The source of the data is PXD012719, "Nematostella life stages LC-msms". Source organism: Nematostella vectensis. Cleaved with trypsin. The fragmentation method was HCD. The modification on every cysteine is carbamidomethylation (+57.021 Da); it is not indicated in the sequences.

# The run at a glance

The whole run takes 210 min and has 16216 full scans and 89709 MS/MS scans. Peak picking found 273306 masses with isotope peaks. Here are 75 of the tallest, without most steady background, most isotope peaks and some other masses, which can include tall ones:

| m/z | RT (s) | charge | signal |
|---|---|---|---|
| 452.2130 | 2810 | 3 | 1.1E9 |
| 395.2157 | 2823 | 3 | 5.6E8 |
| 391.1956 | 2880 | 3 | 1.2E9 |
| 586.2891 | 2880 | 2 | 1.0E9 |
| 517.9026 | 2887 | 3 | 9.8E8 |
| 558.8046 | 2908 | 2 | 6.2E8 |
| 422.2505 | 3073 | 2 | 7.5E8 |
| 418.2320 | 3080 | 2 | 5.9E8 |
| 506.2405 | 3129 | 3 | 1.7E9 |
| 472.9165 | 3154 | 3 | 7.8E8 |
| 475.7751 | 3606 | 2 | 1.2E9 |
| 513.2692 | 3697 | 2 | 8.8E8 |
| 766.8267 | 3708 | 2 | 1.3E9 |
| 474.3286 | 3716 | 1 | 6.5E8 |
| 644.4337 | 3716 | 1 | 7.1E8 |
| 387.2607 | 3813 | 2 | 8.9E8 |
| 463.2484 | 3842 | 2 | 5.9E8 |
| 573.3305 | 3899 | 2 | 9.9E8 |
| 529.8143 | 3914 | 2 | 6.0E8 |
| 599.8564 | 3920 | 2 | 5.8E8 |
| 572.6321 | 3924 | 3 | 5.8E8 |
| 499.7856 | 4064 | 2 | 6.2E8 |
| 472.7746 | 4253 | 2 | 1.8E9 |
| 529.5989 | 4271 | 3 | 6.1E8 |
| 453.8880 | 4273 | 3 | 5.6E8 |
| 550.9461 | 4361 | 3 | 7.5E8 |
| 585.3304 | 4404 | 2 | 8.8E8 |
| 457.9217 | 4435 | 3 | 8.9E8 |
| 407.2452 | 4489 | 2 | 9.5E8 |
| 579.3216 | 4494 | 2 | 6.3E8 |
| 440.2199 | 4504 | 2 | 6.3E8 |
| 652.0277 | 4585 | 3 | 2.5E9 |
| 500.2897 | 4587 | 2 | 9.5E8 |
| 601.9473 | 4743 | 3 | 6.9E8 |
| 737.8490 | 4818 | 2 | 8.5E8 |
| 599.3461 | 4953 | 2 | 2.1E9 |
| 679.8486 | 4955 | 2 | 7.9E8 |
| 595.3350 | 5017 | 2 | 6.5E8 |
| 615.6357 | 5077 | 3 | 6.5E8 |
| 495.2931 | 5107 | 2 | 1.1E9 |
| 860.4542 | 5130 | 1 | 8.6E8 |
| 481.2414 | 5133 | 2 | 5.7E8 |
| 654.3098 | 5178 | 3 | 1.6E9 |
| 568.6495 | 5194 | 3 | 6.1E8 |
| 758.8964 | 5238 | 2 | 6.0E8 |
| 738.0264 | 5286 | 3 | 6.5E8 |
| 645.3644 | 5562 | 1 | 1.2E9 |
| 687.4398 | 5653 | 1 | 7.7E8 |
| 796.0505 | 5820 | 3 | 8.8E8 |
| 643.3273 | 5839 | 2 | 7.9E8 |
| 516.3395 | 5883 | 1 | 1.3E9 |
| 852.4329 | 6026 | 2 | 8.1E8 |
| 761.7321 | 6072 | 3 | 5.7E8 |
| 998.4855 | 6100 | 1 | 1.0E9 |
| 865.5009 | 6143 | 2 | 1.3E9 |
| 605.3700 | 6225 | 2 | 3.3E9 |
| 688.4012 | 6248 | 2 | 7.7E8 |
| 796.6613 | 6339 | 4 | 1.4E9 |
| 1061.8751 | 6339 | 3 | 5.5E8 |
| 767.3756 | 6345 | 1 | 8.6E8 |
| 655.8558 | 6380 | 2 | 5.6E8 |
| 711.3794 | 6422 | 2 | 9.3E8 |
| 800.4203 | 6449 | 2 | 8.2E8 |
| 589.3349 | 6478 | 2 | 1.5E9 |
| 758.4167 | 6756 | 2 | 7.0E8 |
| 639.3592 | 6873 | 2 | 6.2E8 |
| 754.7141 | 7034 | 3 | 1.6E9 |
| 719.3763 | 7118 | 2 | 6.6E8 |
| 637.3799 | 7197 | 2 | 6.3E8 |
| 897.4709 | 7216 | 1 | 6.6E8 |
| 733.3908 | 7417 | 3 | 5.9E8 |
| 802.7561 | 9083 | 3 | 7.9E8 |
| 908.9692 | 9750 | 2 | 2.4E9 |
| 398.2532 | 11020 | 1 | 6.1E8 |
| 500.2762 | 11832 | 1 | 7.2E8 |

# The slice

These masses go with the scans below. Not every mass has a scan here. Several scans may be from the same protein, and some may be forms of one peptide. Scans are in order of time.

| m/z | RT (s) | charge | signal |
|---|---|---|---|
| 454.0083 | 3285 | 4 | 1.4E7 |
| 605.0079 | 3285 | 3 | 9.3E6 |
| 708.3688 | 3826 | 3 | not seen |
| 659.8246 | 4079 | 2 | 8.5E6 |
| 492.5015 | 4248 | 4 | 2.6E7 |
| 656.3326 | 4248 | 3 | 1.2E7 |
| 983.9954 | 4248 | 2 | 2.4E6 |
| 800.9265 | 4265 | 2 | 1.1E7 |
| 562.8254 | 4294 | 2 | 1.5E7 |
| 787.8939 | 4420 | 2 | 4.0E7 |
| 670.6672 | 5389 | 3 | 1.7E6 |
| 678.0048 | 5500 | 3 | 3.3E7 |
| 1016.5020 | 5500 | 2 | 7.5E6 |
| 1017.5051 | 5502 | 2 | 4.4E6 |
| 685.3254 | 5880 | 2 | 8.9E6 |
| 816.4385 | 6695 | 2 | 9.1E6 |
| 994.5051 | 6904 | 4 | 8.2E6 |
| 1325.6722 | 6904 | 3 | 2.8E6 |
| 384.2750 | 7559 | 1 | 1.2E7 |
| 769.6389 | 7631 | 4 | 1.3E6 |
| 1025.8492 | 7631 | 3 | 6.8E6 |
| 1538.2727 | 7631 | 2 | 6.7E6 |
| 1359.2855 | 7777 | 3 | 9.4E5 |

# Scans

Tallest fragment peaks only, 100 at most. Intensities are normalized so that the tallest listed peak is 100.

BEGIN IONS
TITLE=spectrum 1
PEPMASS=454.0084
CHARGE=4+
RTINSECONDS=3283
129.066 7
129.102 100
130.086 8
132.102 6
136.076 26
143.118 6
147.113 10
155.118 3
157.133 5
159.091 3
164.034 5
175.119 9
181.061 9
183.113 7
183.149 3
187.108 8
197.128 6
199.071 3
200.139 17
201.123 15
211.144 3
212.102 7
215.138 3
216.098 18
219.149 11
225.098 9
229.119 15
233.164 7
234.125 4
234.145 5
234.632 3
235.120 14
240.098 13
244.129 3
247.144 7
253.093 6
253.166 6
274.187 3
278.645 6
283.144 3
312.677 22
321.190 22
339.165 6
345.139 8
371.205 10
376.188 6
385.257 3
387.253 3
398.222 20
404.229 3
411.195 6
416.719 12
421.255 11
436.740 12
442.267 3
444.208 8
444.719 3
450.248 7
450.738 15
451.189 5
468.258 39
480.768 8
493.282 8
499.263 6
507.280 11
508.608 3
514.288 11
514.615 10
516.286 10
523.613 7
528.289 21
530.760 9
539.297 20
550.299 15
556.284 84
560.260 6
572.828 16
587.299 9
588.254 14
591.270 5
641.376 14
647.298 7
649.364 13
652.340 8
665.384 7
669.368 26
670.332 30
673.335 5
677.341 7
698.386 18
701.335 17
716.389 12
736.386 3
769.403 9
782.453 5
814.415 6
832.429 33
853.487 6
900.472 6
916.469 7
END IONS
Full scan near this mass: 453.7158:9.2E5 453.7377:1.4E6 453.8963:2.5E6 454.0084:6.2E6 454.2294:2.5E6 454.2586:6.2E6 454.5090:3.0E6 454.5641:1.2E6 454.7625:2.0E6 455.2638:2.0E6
Ranked matches:
- LRDNGLLAKPTHDHII: 99%
From: Ornithine aminotransferase (NEMVEDRAFT_v1g159041, A7RIC3)
Fragment ions: y1 (132.10), y7 (832.43), y7(2+) (416.72), y8(2+) (480.77), y9(2+) (516.29), y10(2+) (572.83), b4 (499.26), b5 (556.28), b5(2+) (278.65), b6 (669.37), b7 (782.45), b8 (853.49), b13(2+) (716.39), b14(3+) (523.61), y7-H2O (814.42), y9-H2O(2+) (507.28), y12-NH3(2+) (649.36), b2-NH3 (253.17), b6-NH3 (652.34), a5 (528.29), a6 (641.38), int. PTHDH (588.25), int. PTHDHI (701.34)

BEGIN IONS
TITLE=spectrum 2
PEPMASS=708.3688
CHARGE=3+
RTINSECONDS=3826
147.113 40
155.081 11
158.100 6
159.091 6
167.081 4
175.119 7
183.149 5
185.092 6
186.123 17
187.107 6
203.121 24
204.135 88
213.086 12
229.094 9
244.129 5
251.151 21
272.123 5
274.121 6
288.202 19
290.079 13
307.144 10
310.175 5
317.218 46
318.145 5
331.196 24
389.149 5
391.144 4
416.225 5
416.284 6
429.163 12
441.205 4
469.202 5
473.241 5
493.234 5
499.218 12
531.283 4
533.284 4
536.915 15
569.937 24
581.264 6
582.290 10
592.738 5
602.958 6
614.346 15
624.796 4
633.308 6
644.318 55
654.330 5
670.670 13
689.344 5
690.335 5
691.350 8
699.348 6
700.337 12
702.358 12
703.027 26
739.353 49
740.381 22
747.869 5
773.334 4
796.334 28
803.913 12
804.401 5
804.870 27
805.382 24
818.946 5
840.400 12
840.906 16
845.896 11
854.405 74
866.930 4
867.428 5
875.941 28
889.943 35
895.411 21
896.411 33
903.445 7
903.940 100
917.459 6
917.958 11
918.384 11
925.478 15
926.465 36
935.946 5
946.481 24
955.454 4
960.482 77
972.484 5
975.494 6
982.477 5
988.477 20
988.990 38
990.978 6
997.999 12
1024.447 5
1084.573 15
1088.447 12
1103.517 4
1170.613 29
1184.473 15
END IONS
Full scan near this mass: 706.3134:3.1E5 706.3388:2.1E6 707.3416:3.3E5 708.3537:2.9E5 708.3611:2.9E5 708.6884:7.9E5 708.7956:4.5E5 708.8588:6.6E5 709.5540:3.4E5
Ranked matches:
- RLCVDHDNVRPDMVVLGK: 99%
From: Ornithine aminotransferase (NEMVEDRAFT_v1g159041, A7RIC3)
Fragment ions: y1 (147.11), y2 (204.14), y3 (317.22), y4 (416.28), y11(2+) (614.35), b5 (644.32), b7 (896.41), b10(2+) (633.31), b12(2+) (739.35), b13(2+) (804.87), b14(2+) (854.41), b15(2+) (903.94), b16(2+) (960.48), b17(2+) (988.99), y2-H2O (186.12), y2-NH3 (187.11), b10-NH3(2+) (624.80), b14-NH3(2+) (845.90), p-H2O(3+) (702.36), int. PD-CO (185.09), int. PD (213.09), int. LC (274.12)

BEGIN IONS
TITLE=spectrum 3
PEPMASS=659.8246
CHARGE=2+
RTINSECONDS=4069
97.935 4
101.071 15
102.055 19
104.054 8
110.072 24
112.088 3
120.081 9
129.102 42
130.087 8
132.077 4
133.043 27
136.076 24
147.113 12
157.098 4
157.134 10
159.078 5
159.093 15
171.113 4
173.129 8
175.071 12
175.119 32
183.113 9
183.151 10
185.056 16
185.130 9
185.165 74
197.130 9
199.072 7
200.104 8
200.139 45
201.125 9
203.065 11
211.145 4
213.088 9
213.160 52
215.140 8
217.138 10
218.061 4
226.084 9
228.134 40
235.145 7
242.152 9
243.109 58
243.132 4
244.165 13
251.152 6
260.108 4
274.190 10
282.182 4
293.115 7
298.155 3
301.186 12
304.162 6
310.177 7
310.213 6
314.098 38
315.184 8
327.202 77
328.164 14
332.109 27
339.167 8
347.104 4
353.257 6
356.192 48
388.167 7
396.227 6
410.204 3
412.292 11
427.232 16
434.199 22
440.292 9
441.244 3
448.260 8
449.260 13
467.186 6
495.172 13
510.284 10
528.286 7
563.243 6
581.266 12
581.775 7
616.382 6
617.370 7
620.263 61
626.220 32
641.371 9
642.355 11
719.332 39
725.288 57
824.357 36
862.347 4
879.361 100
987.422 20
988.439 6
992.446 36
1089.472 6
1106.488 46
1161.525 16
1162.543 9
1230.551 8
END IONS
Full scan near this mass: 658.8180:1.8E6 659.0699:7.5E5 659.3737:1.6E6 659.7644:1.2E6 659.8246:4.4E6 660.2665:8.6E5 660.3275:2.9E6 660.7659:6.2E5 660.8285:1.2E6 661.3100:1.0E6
Ranked matches:
- VLNICVGESGDR: 99%
From: Large ribosomal subunit protein uL5 (NEMVEDRAFT_v1g193684, A7SUJ1)
Fragment ions: y1 (175.12), y4 (434.20), y5 (563.24), y6 (620.26), y7 (719.33), y8 (879.36), y9 (992.45), y10 (1106.49), b2 (213.16), b3 (327.20), y10-NH3 (1089.47), b3-NH3 (310.18), a2 (185.17), int. NIC (388.17), imm. E (102.06), imm. R-NH3 (112.09), imm. C(cam) (133.04)

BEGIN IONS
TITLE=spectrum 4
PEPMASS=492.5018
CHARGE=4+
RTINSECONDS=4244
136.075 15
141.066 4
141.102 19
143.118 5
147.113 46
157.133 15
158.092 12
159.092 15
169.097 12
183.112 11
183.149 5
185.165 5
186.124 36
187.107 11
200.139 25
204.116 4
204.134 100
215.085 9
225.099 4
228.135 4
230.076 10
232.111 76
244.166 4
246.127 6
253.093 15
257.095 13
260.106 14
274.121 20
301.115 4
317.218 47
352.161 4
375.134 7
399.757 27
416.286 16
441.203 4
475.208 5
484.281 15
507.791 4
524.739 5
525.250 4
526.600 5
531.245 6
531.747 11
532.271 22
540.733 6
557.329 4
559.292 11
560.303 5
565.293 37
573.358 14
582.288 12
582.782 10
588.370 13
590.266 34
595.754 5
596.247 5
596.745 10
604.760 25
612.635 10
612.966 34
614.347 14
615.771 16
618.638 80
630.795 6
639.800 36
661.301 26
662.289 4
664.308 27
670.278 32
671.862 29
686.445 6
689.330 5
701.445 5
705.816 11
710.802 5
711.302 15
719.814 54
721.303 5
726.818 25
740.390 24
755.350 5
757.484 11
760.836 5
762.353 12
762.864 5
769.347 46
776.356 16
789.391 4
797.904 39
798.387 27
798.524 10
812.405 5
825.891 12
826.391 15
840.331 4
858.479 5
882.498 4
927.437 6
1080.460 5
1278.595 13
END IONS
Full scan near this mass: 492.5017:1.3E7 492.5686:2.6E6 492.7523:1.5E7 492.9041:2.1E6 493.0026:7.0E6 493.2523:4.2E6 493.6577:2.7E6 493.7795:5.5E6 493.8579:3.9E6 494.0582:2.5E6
Against scan 2, the neutral mass is about 156.11 Da lighter. Recurring here: that scan's y1, y2, y3, y4 and y11(2+). Moved by the same mass, divided by the ion's charge: that scan's b12(2+) to 661.30 (b11(2+) here), b13(2+) to 726.82 (b12(2+) here), b14(2+) to 776.36 (b13(2+) here), b15(2+) to 825.89 (b14(2+) here).
Ranked matches:
- LCVDHDNVRPDMVVLGK: 99%
From: Ornithine aminotransferase (NEMVEDRAFT_v1g159041, A7RIC3)
Fragment ions: y1 (147.11), y2 (204.13), y3 (317.22), y4 (416.29), y8 (858.48), y9(2+) (507.79), y10(2+) (557.33), y11(2+) (614.35), y12(2+) (671.86), y13(2+) (740.39), y14(2+) (797.90), y14(3+) (532.27), y15(3+) (565.29), y16(3+) (618.64), b2 (274.12), b11(2+) (661.30), b11(3+) (441.20), b12(2+) (726.82), b13(2+) (776.36), b14(2+) (825.89), y2-H2O (186.12), y2-NH3 (187.11), y14-NH3(2+) (789.39), a2 (246.13), int. VDH (352.16), int. CVD (375.13), b14(2+) isotope (826.39)

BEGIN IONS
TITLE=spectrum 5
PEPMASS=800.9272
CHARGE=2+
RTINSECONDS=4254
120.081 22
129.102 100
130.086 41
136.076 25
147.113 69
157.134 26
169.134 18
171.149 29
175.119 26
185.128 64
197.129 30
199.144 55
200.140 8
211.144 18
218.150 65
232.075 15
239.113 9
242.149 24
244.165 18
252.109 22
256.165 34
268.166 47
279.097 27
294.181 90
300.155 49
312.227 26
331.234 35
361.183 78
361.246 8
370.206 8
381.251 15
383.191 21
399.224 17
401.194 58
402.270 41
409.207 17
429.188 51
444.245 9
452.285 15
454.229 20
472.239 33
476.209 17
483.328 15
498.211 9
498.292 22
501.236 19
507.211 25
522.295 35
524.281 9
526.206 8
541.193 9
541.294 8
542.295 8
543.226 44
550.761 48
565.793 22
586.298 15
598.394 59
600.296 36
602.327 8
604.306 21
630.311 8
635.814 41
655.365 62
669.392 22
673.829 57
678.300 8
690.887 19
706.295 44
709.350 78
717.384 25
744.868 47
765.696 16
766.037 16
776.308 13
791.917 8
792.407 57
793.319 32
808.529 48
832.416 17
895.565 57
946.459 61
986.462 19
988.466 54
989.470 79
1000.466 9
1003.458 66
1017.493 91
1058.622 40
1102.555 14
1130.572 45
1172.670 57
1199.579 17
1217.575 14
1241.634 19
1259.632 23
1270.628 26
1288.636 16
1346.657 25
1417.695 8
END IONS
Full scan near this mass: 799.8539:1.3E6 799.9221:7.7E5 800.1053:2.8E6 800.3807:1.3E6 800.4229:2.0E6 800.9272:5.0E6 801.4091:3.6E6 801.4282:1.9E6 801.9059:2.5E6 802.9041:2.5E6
Ranked matches:
- YGAHNYSPLPVALAK: 99%
From: Ornithine aminotransferase (NEMVEDRAFT_v1g159041, A7RIC3)
Fragment ions: y1 (147.11), y2 (218.15), y3 (331.23), y4 (402.27), y6 (598.39), y8 (808.53), y9 (895.57), y10 (1058.62), y11 (1172.67), y12(2+) (655.37), y13(2+) (690.89), b4 (429.19), b5 (543.23), b6 (706.30), b7 (793.32), b9 (1003.46), b10(2+) (550.76), b11 (1199.58), b11(2+) (600.30), b12 (1270.63), b12(2+) (635.81), y1-H2O (129.10), y1-NH3 (130.09), y2-H2O (200.14), b5-NH3 (526.21), b7-NH3 (776.31), a4 (401.19), a6 (678.30), p-H2O(2+) (791.92), p-NH3(2+) (792.41), int. PVA (268.17), int. LPVA (381.25), int. PVALA (452.29), imm. Y (136.08)
Probable co-eluting peptide: LAASELANDIKDGER, 2+, precursor 801.41. Ions: y1 (175.12), b2 (185.13), b3 (256.17), y3 (361.18), b5 (472.24), y4 (476.21), y5 (604.31), y6 (717.38), y7 (832.42), y8 (946.46), y9 (1017.49), y10 (1130.57), b12 (1241.63), y12 (1346.66), y13 (1417.70)

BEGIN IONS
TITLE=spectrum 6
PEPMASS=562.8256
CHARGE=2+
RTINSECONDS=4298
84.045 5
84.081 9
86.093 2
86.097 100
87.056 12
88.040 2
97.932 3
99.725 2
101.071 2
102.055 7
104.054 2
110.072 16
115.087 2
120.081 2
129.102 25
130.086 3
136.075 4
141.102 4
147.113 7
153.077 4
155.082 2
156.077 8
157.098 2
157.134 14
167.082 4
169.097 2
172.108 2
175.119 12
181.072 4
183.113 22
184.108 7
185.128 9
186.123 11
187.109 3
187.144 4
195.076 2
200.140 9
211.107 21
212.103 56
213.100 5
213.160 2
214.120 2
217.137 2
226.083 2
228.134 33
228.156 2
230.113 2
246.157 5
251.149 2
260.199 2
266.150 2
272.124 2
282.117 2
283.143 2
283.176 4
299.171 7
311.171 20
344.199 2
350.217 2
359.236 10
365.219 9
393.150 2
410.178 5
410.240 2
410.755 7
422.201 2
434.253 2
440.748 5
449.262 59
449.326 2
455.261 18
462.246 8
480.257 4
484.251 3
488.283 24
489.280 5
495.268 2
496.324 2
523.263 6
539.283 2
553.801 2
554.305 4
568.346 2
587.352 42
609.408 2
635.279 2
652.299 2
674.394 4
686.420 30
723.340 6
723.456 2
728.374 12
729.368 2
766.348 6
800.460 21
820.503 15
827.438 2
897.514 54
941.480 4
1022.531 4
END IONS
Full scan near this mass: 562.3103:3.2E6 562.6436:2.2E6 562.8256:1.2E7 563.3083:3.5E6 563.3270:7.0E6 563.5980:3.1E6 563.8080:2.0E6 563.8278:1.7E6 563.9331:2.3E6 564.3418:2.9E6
Ranked matches:
- LNPNVVELAR: 99%
From: Ornithine aminotransferase (NEMVEDRAFT_v1g159041, A7RIC3)
Fragment ions: y1 (175.12), y2 (246.16), y3 (359.24), y4 (488.28), y5 (587.35), y6 (686.42), y7 (800.46), y8 (897.51), y8(2+) (449.26), b2 (228.13), y8-NH3(2+) (440.75), b2-NH3 (211.11), b4-NH3 (422.20), a2 (200.14), int. LA-CO (157.13), int. NP-CO (184.11), int. LA (185.13), int. NV-CO (186.12), int. NP (212.10), int. NV (214.12), int. PNV (311.17), int. PNVV (410.24), int. PNVVE (539.28), imm. E-H2O (84.05), imm. L/I (86.10), imm. N (87.06), imm. E (102.06)

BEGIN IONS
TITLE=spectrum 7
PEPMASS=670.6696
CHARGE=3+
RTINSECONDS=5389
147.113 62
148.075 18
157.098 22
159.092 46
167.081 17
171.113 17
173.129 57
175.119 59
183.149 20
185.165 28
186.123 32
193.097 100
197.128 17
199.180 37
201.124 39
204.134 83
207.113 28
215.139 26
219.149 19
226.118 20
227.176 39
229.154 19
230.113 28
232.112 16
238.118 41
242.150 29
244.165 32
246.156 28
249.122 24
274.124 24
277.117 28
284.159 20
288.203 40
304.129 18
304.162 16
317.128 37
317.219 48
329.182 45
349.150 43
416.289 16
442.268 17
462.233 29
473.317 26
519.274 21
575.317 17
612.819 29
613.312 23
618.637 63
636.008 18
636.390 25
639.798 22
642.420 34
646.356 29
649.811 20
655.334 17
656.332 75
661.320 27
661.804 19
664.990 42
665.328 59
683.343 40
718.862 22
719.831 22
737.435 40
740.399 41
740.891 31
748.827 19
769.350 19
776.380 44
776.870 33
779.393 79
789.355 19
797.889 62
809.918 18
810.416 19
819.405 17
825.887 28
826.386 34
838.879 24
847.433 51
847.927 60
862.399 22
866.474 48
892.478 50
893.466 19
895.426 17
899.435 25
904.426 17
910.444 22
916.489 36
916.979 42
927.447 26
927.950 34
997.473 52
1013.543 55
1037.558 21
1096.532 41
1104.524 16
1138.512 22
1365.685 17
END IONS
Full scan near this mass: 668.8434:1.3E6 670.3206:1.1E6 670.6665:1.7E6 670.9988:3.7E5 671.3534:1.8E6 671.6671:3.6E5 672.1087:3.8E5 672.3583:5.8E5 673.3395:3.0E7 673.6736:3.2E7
Compared with scan 4, the neutral mass is about 43.01 Da heavier. The peaks in common include scan 4's y1, y2, y3, y4, y13(2+), y14(2+) and y16(3+). Shifted by that mass: scan 4's b2 to 317.13.
Ranked matches:
- (+43.01)-LCVDHDNVRPDMVVLGK: 90%
From: Ornithine aminotransferase (NEMVEDRAFT_v1g159041, A7RIC3)
Fragment ions: y1 (147.11), y2 (204.13), y3 (317.22), y4 (416.29), y13(2+) (740.40), y14(2+) (797.89), y15(2+) (847.43), y16(2+) (927.45), y16(3+) (618.64), b1 (157.10), b2 (317.13), y2-H2O (186.12), b13-NH3(2+) (789.36), b14-NH3(2+) (838.88), b15-NH3(2+) (895.43), p-NH3(3+) (664.99), p-NH3(3+) isotope (665.33), y15(2+) isotope (847.93), y16(2+) isotope (927.95)

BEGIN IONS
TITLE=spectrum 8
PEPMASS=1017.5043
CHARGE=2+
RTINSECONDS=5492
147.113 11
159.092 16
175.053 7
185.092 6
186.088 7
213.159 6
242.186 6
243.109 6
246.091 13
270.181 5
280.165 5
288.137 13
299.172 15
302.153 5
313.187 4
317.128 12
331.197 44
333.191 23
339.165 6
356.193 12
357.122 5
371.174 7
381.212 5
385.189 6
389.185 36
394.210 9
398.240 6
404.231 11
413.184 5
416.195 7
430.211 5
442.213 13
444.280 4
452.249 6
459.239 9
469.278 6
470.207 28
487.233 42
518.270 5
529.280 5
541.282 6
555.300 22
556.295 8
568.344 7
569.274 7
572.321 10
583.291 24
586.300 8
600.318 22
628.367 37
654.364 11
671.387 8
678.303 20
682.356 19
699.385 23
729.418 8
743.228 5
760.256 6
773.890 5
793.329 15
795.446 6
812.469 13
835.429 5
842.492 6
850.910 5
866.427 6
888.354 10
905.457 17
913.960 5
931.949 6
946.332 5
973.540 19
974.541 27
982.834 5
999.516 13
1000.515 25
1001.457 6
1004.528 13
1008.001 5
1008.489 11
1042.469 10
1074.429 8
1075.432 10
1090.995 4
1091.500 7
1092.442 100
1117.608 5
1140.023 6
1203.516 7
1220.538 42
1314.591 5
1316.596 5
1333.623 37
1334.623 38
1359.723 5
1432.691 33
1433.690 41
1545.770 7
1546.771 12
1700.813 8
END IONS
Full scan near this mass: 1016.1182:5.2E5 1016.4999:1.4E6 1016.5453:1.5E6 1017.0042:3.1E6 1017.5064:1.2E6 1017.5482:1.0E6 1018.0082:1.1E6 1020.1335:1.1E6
Ranked matches:
- GLMNAIVIKPSDDCNAWK selected as M+2: 99%
From: Ornithine aminotransferase (NEMVEDRAFT_v1g159041, A7RIC3)
Fragment ions: y1 (147.11), y2 (333.19), y3 (404.23), y4 (518.27), y5 (678.30), y6 (793.33), y9 (1092.44), y10 (1220.54), y11 (1333.62), y12 (1432.69), y13 (1545.77), b3 (302.15), b4 (416.20), b5 (487.23), b6 (600.32), b7 (699.39), b8 (812.47), y9-H2O (1074.43), y10-NH3 (1203.52), y11-NH3 (1316.60), b5-NH3 (470.21), b6-NH3 (583.29), b7-NH3 (682.36), b8-NH3 (795.45), a5 (459.24), a6 (572.32), a7 (671.39), int. PS (185.09), int. NA (186.09), int. IV (213.16), int. IK (242.19), int. MN (246.09), int. NAI (299.17), int. KPS (313.19), int. MNA (317.13), int. NAIV (398.24), int. LMNA (430.21), imm. W (159.09), y9-H2O isotope (1075.43), y11 isotope (1334.62), y12 isotope (1433.69), y13 isotope (1546.77)

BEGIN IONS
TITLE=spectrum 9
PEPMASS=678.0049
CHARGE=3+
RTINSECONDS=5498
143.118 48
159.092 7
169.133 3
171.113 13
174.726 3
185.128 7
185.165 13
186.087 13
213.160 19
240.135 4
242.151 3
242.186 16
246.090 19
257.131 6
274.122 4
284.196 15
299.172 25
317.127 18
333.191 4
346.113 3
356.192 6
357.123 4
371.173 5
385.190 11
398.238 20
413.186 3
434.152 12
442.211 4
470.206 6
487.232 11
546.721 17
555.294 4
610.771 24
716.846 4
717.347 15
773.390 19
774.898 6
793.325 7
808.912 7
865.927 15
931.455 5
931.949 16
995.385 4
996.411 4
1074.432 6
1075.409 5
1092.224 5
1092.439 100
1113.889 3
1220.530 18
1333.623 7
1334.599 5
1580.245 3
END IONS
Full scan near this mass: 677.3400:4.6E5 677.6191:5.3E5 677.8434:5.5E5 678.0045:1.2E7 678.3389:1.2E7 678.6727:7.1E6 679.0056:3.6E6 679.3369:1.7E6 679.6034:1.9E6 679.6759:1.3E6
Ranked matches:
- GLMNAIVIKPSDDCNAWK: 99%
From: Ornithine aminotransferase (NEMVEDRAFT_v1g159041, A7RIC3)
Fragment ions: y2 (333.19), y6 (793.33), y8 (995.39), y9 (1092.44), y9(2+) (546.72), y10 (1220.53), y10(2+) (610.77), y11 (1333.62), y12(2+) (716.85), y13(2+) (773.39), y14(2+) (808.91), y15(2+) (865.93), y16(2+) (931.46), b2 (171.11), b5 (487.23), y9-H2O (1074.43), y9-NH3 (1075.41), b5-NH3 (470.21), a2 (143.12), int. AI (185.13), int. IV-CO (185.17), int. NA (186.09), int. IV (213.16), int. IK (242.19), int. MN (246.09), int. AIV (284.20), int. NAI (299.17), int. MNA (317.13), int. NAIV (398.24), imm. W (159.09)

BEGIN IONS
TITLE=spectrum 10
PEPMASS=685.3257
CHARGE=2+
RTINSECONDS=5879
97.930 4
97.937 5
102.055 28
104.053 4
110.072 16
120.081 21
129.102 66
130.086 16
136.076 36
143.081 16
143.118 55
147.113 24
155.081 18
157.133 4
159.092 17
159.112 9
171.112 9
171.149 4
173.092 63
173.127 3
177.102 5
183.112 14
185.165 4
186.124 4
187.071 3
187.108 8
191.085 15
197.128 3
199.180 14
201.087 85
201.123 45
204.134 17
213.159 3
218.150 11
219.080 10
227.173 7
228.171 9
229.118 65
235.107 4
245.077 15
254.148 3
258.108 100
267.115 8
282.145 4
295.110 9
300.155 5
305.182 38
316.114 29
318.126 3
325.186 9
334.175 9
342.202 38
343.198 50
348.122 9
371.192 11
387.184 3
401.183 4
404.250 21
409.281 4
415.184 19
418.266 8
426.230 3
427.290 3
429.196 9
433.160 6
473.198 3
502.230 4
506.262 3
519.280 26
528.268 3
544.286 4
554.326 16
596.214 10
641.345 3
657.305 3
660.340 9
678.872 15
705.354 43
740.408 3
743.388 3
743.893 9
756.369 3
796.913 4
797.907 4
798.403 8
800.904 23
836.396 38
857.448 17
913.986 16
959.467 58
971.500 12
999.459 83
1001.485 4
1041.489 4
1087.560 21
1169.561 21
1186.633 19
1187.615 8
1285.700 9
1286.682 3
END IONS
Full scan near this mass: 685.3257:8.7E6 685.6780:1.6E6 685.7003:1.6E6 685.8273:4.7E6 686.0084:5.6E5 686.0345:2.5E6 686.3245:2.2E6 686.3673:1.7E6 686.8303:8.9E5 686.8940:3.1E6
Ranked matches:
- AEGIYMWDVTGK: 99%
From: Ornithine aminotransferase (NEMVEDRAFT_v1g159041, A7RIC3)
Fragment ions: y1 (147.11), y2 (204.13), y3 (305.18), y4 (404.25), y5 (519.28), y6 (705.35), y7 (836.40), y8 (999.46), y10 (1169.56), b2 (201.09), b3 (258.11), b4 (371.19), y1-H2O (129.10), y1-NH3 (130.09), y2-H2O (186.12), y2-NH3 (187.11), a2 (173.09), a4 (343.20), int. EGI-H2O (282.15), int. EGI (300.16), int. GIY (334.18), int. WDV (401.18), int. WDVT (502.23), int. YMWD (596.21), imm. E (102.06), imm. M (104.05), imm. Y (136.08), imm. W (159.09)

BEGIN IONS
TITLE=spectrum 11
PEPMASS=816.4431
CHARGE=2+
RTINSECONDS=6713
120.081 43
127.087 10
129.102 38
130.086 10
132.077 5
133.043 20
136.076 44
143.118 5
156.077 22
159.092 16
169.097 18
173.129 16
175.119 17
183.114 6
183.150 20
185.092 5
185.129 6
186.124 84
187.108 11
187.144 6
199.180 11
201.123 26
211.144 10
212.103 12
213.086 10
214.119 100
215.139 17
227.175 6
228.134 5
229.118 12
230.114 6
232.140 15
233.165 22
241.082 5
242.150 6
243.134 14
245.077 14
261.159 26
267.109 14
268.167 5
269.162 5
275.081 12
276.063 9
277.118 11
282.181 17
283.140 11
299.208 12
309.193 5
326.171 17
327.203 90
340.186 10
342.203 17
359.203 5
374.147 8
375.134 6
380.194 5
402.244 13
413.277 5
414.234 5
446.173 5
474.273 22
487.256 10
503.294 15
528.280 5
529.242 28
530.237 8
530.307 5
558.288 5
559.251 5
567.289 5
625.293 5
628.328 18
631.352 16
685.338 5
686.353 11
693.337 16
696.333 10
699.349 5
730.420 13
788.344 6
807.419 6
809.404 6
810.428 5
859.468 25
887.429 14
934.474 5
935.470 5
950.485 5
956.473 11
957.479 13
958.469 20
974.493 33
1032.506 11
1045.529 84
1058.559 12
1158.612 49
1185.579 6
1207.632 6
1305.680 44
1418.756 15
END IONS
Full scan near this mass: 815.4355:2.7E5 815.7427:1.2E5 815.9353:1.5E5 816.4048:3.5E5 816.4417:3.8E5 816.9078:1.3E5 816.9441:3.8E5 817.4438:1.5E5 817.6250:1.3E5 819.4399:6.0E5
Ranked matches:
- NVLFIADEVQTGLGR: 99%
From: Ornithine aminotransferase (NEMVEDRAFT_v1g159041, A7RIC3)
Fragment ions: y1 (175.12), y2 (232.14), y4 (402.24), y5 (503.29), y6 (631.35), y7 (730.42), y8 (859.47), y9 (974.49), y10 (1045.53), y11 (1158.61), y12 (1305.68), y13 (1418.76), b2 (214.12), b3 (327.20), b4 (474.27), y9-H2O (956.47), b3-H2O (309.19), a2 (186.12), a3 (299.21), int. IA (185.13), int. EV-CO (201.12), int. QT-H2O (212.10), int. VQ (228.13), int. EV (229.12), int. QT (230.11), int. LF-CO (233.17), int. DE (245.08), int. LF (261.16), imm. F (120.08)

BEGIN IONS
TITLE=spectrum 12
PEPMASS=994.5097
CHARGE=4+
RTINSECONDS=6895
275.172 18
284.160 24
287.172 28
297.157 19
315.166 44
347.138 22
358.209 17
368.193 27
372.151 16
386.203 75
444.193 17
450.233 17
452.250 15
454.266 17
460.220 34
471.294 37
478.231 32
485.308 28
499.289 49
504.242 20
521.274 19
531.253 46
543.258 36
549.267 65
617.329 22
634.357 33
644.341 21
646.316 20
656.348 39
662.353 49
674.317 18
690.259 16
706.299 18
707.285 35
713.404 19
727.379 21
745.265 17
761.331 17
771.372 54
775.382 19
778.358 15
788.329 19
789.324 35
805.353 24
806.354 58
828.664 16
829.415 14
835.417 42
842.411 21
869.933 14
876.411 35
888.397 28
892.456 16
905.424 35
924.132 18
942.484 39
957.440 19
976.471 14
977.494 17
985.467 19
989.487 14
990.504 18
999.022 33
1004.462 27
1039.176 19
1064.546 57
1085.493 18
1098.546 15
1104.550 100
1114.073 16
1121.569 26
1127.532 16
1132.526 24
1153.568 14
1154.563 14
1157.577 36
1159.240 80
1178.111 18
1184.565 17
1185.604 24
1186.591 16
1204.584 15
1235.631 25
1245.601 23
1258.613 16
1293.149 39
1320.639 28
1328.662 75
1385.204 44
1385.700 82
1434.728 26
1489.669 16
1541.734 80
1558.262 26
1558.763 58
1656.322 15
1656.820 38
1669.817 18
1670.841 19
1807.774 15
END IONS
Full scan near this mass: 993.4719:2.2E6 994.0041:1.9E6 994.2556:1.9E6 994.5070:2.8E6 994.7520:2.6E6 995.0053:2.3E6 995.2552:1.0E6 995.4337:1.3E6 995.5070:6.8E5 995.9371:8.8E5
Ranked matches:
- AISGGLYPVSCVLADDQVMLTIKPGEHGSTYGGNPLGAK selected as M+2: 90%
From: Ornithine aminotransferase (NEMVEDRAFT_v1g159041, A7RIC3)
Fragment ions: y3 (275.17), y5 (485.31), y8 (713.40), y10 (977.49), y11 (1064.55), y12 (1121.57), y13 (1258.61), y16 (1541.73), y16(2+) (771.37), y17 (1669.82), y17(2+) (835.42), y19(2+) (942.48), y20(2+) (999.02), y22(2+) (1114.07), y23(2+) (1178.11), y24(2+) (1235.63), y25(2+) (1293.15), y26(2+) (1328.66), y27(2+) (1385.20), y28(2+) (1434.73), y30(2+) (1558.26), y30(3+) (1039.18), y32(2+) (1656.32), y32(3+) (1104.55), b5 (386.20), b6 (499.29), b7 (662.35), b12 (1204.58), y20-NH3(2+) (990.50), b5-H2O (368.19), b7-H2O (644.34), b12-H2O (1186.59), a5 (358.21), a6 (471.29), a7 (634.36), p-H2O(4+) (989.49), int. PVS (284.16), int. ISGG (315.17), int. VSC (347.14), int. PVSC (444.19), int. SCVL (460.22), int. PVSCV (543.26), int. PVSCVL (656.35), y27(2+) isotope (1385.70), y30(2+) isotope (1558.76), y32(2+) isotope (1656.82)

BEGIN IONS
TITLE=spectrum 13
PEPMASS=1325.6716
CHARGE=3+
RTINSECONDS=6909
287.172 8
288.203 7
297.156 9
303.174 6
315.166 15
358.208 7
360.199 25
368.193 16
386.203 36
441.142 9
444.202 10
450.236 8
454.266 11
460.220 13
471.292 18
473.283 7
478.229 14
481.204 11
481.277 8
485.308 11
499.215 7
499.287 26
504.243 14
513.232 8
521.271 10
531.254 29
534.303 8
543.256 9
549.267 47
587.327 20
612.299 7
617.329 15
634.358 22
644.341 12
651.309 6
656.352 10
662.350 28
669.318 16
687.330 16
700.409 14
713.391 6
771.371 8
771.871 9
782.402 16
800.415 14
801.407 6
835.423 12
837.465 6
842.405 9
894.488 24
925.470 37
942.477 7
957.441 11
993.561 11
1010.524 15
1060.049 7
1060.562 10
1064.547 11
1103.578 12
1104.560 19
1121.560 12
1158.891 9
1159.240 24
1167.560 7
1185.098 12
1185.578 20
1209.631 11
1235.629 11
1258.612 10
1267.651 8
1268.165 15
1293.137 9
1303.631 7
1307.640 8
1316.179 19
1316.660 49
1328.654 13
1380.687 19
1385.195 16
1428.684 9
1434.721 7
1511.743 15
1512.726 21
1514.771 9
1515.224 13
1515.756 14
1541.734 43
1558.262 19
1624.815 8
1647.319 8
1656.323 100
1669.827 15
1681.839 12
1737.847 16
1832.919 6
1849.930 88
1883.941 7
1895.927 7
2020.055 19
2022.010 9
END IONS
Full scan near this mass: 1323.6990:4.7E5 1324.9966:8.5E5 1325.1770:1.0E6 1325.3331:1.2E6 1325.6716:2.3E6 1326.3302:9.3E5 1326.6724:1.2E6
Ranked matches:
- AISGGLYPVSCVLADDQVMLTIKPGEHGSTYGGNPLGAK selected as M+2: 99%
From: Ornithine aminotransferase (NEMVEDRAFT_v1g159041, A7RIC3)
Fragment ions: y5 (485.31), y8 (713.39), y11 (1064.55), y12 (1121.56), y13 (1258.61), y16 (1541.73), y16(2+) (771.37), y17 (1669.83), y17(2+) (835.42), y19 (1883.94), y19(2+) (942.48), y24(2+) (1235.63), y25(2+) (1293.14), y26(2+) (1328.65), y27(2+) (1385.20), y28(2+) (1434.72), y30(2+) (1558.26), y32(2+) (1656.32), y33(2+) (1737.85), b5 (386.20), b6 (499.29), b7 (662.35), b36(2+) (1849.93), y32-H2O(2+) (1647.32), b5-H2O (368.19), b6-H2O (481.28), b7-H2O (644.34), a5 (358.21), a6 (471.29), a7 (634.36), int. ISGG (315.17), int. SCVL (460.22), int. PVSCV (543.26), y16(2+) isotope (771.87)

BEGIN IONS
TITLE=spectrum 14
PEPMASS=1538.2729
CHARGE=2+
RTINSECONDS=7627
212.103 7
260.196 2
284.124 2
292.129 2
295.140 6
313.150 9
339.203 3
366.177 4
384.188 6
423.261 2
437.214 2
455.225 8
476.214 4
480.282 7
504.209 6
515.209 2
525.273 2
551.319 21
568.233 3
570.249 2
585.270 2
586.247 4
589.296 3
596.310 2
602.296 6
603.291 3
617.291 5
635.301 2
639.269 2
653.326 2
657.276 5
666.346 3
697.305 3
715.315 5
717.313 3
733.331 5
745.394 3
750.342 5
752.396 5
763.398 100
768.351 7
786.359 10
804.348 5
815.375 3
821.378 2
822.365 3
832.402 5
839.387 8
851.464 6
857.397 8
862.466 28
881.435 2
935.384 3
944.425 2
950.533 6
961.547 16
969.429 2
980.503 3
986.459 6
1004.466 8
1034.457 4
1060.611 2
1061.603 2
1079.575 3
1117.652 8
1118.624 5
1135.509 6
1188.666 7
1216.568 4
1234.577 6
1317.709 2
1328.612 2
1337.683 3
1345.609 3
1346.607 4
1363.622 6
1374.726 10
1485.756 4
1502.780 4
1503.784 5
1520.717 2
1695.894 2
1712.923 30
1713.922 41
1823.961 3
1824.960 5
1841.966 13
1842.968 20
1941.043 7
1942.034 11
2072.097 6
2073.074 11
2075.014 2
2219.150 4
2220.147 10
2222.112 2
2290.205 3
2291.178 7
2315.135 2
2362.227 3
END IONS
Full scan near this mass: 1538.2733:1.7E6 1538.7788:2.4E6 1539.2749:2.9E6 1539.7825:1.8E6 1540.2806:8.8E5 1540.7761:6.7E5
Ranked matches:
- SISDPNTAAFMVEPIQGEAGVVVPDAGYLK: 99%
From: Ornithine aminotransferase (NEMVEDRAFT_v1g159041, A7RIC3)
Fragment ions: y2 (260.20), y3 (423.26), y4 (480.28), y5 (551.32), y6 (666.35), y7 (763.40), y8 (862.47), y9 (961.55), y10 (1060.61), y12 (1188.67), y13 (1317.71), y14 (1374.73), y15 (1502.78), y17 (1712.92), y18 (1841.97), y19 (1941.04), y20 (2072.10), y21 (2219.15), y22 (2290.21), b7 (715.32), b8 (786.36), b9 (857.40), b10 (1004.47), b11 (1135.51), b12 (1234.58), b13 (1363.62), y7-H2O (745.39), y15-NH3 (1485.76), y17-NH3 (1695.89), y18-H2O (1823.96), y18-NH3 (1824.96), b7-H2O (697.31), b8-H2O (768.35), b9-H2O (839.39), b10-H2O (986.46), b12-H2O (1216.57), b13-H2O (1345.61), b13-NH3 (1346.61), int. PN (212.10), int. PDA (284.12), int. AGY (292.13), int. PNT-H2O (295.14), int. PNT (313.15), int. PIQ (339.20), int. PNTA (384.19), int. PNTAA (455.23), int. PDAGY (504.21), int. PNTAAF (602.30), int. PDAGYL (617.29), y15 isotope (1503.78), y17 isotope (1713.92), y18 isotope (1842.97), y19 isotope (1942.03)

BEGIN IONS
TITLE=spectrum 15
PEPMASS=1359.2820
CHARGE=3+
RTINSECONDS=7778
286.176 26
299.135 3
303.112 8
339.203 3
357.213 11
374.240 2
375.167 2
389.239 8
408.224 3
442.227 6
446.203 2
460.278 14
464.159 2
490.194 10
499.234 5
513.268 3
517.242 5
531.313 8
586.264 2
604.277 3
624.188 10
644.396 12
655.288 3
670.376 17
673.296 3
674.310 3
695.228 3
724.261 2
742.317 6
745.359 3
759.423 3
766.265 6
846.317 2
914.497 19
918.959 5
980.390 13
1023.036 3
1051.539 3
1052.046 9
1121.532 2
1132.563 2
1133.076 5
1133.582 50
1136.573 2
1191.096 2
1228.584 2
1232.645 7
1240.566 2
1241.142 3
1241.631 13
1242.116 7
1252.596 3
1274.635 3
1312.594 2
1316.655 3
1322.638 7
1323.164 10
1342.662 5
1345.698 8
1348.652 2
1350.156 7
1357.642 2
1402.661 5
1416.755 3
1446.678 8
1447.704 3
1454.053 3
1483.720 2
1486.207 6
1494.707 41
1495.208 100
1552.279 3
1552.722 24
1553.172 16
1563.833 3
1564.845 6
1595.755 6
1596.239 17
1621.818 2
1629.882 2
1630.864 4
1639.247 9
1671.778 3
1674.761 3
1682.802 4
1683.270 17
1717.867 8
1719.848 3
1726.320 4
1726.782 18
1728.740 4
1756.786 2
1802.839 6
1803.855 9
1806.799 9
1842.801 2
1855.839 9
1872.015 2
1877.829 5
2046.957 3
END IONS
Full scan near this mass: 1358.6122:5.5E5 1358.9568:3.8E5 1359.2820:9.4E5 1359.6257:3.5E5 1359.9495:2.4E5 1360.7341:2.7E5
Ranked matches:
- TLAACSSSSDPSCYTDYGPFMPGFELVPYNDLAALEK selected as M+2: 90%
From: Ornithine aminotransferase (NEMVEDRAFT_v1g159041, A7RIC3)
Fragment ions: y3 (389.24), y4 (460.28), y5 (531.31), y6 (644.40), y7 (759.42), y10 (1133.58), y11 (1232.65), b3 (286.18), b4 (357.21), b5 (517.24), b6 (604.28), b10 (980.39), y25-H2O(2+) (1446.68), y31-H2O(2+) (1726.78), b4-H2O (339.20), b5-H2O (499.23), b6-H2O (586.26), b7-H2O (673.30), int. AAC (303.11), int. PYN (375.17), int. PYND (490.19), int. PYNDLA (674.31), int. PSCYTD (724.26)

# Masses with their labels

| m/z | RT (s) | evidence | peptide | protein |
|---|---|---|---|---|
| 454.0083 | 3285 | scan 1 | LRDNGLLAKPTHDHII | Ornithine aminotransferase (A7RIC3) |
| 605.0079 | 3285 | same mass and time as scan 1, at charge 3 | LRDNGLLAKPTHDHII | Ornithine aminotransferase (A7RIC3) |
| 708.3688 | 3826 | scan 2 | RLCVDHDNVRPDMVVLGK | Ornithine aminotransferase (A7RIC3) |
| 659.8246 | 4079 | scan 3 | VLNICVGESGDR | Large ribosomal subunit protein uL5 (A7SUJ1) |
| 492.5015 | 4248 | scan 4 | LCVDHDNVRPDMVVLGK | Ornithine aminotransferase (A7RIC3) |
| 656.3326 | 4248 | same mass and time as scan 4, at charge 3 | LCVDHDNVRPDMVVLGK | Ornithine aminotransferase (A7RIC3) |
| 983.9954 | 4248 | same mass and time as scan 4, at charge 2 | LCVDHDNVRPDMVVLGK | Ornithine aminotransferase (A7RIC3) |
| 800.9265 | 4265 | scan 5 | YGAHNYSPLPVALAK | Ornithine aminotransferase (A7RIC3) |
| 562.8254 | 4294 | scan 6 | LNPNVVELAR | Ornithine aminotransferase (A7RIC3) |
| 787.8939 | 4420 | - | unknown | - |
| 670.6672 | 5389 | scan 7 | (+43.01)-LCVDHDNVRPDMVVLGK | Ornithine aminotransferase (A7RIC3) |
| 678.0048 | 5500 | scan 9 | GLMNAIVIKPSDDCNAWK | Ornithine aminotransferase (A7RIC3) |
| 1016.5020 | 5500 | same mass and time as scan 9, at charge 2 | GLMNAIVIKPSDDCNAWK | Ornithine aminotransferase (A7RIC3) |
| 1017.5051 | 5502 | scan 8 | GLMNAIVIKPSDDCNAWK selected as M+2 | Ornithine aminotransferase (A7RIC3) |
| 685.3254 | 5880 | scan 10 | AEGIYMWDVTGK | Ornithine aminotransferase (A7RIC3) |
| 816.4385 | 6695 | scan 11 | NVLFIADEVQTGLGR | Ornithine aminotransferase (A7RIC3) |
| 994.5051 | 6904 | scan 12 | AISGGLYPVSCVLADDQVMLTIKPGEHGSTYGGNPLGAK selected as M+2 | Ornithine aminotransferase (A7RIC3) |
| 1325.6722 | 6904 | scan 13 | AISGGLYPVSCVLADDQVMLTIKPGEHGSTYGGNPLGAK selected as M+2 | Ornithine aminotransferase (A7RIC3) |
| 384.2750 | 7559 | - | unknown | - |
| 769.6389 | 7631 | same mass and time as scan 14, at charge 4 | SISDPNTAAFMVEPIQGEAGVVVPDAGYLK | Ornithine aminotransferase (A7RIC3) |
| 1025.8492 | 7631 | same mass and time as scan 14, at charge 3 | SISDPNTAAFMVEPIQGEAGVVVPDAGYLK | Ornithine aminotransferase (A7RIC3) |
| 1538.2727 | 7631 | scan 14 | SISDPNTAAFMVEPIQGEAGVVVPDAGYLK | Ornithine aminotransferase (A7RIC3) |
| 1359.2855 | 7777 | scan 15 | TLAACSSSSDPSCYTDYGPFMPGFELVPYNDLAALEK selected as M+2 | Ornithine aminotransferase (A7RIC3) |

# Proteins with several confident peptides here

- Scans 1, 2, 4, 5, 6, 7, 8, 9, 10, 11, 12, 13, 14 and 15: 11 peptides of Ornithine aminotransferase (NEMVEDRAFT_v1g159041, A7RIC3). These scans cover residues 41-67, 172-238, 248-262, 266-322, 354-363, 366-383 and 388-403 of its 431 residues.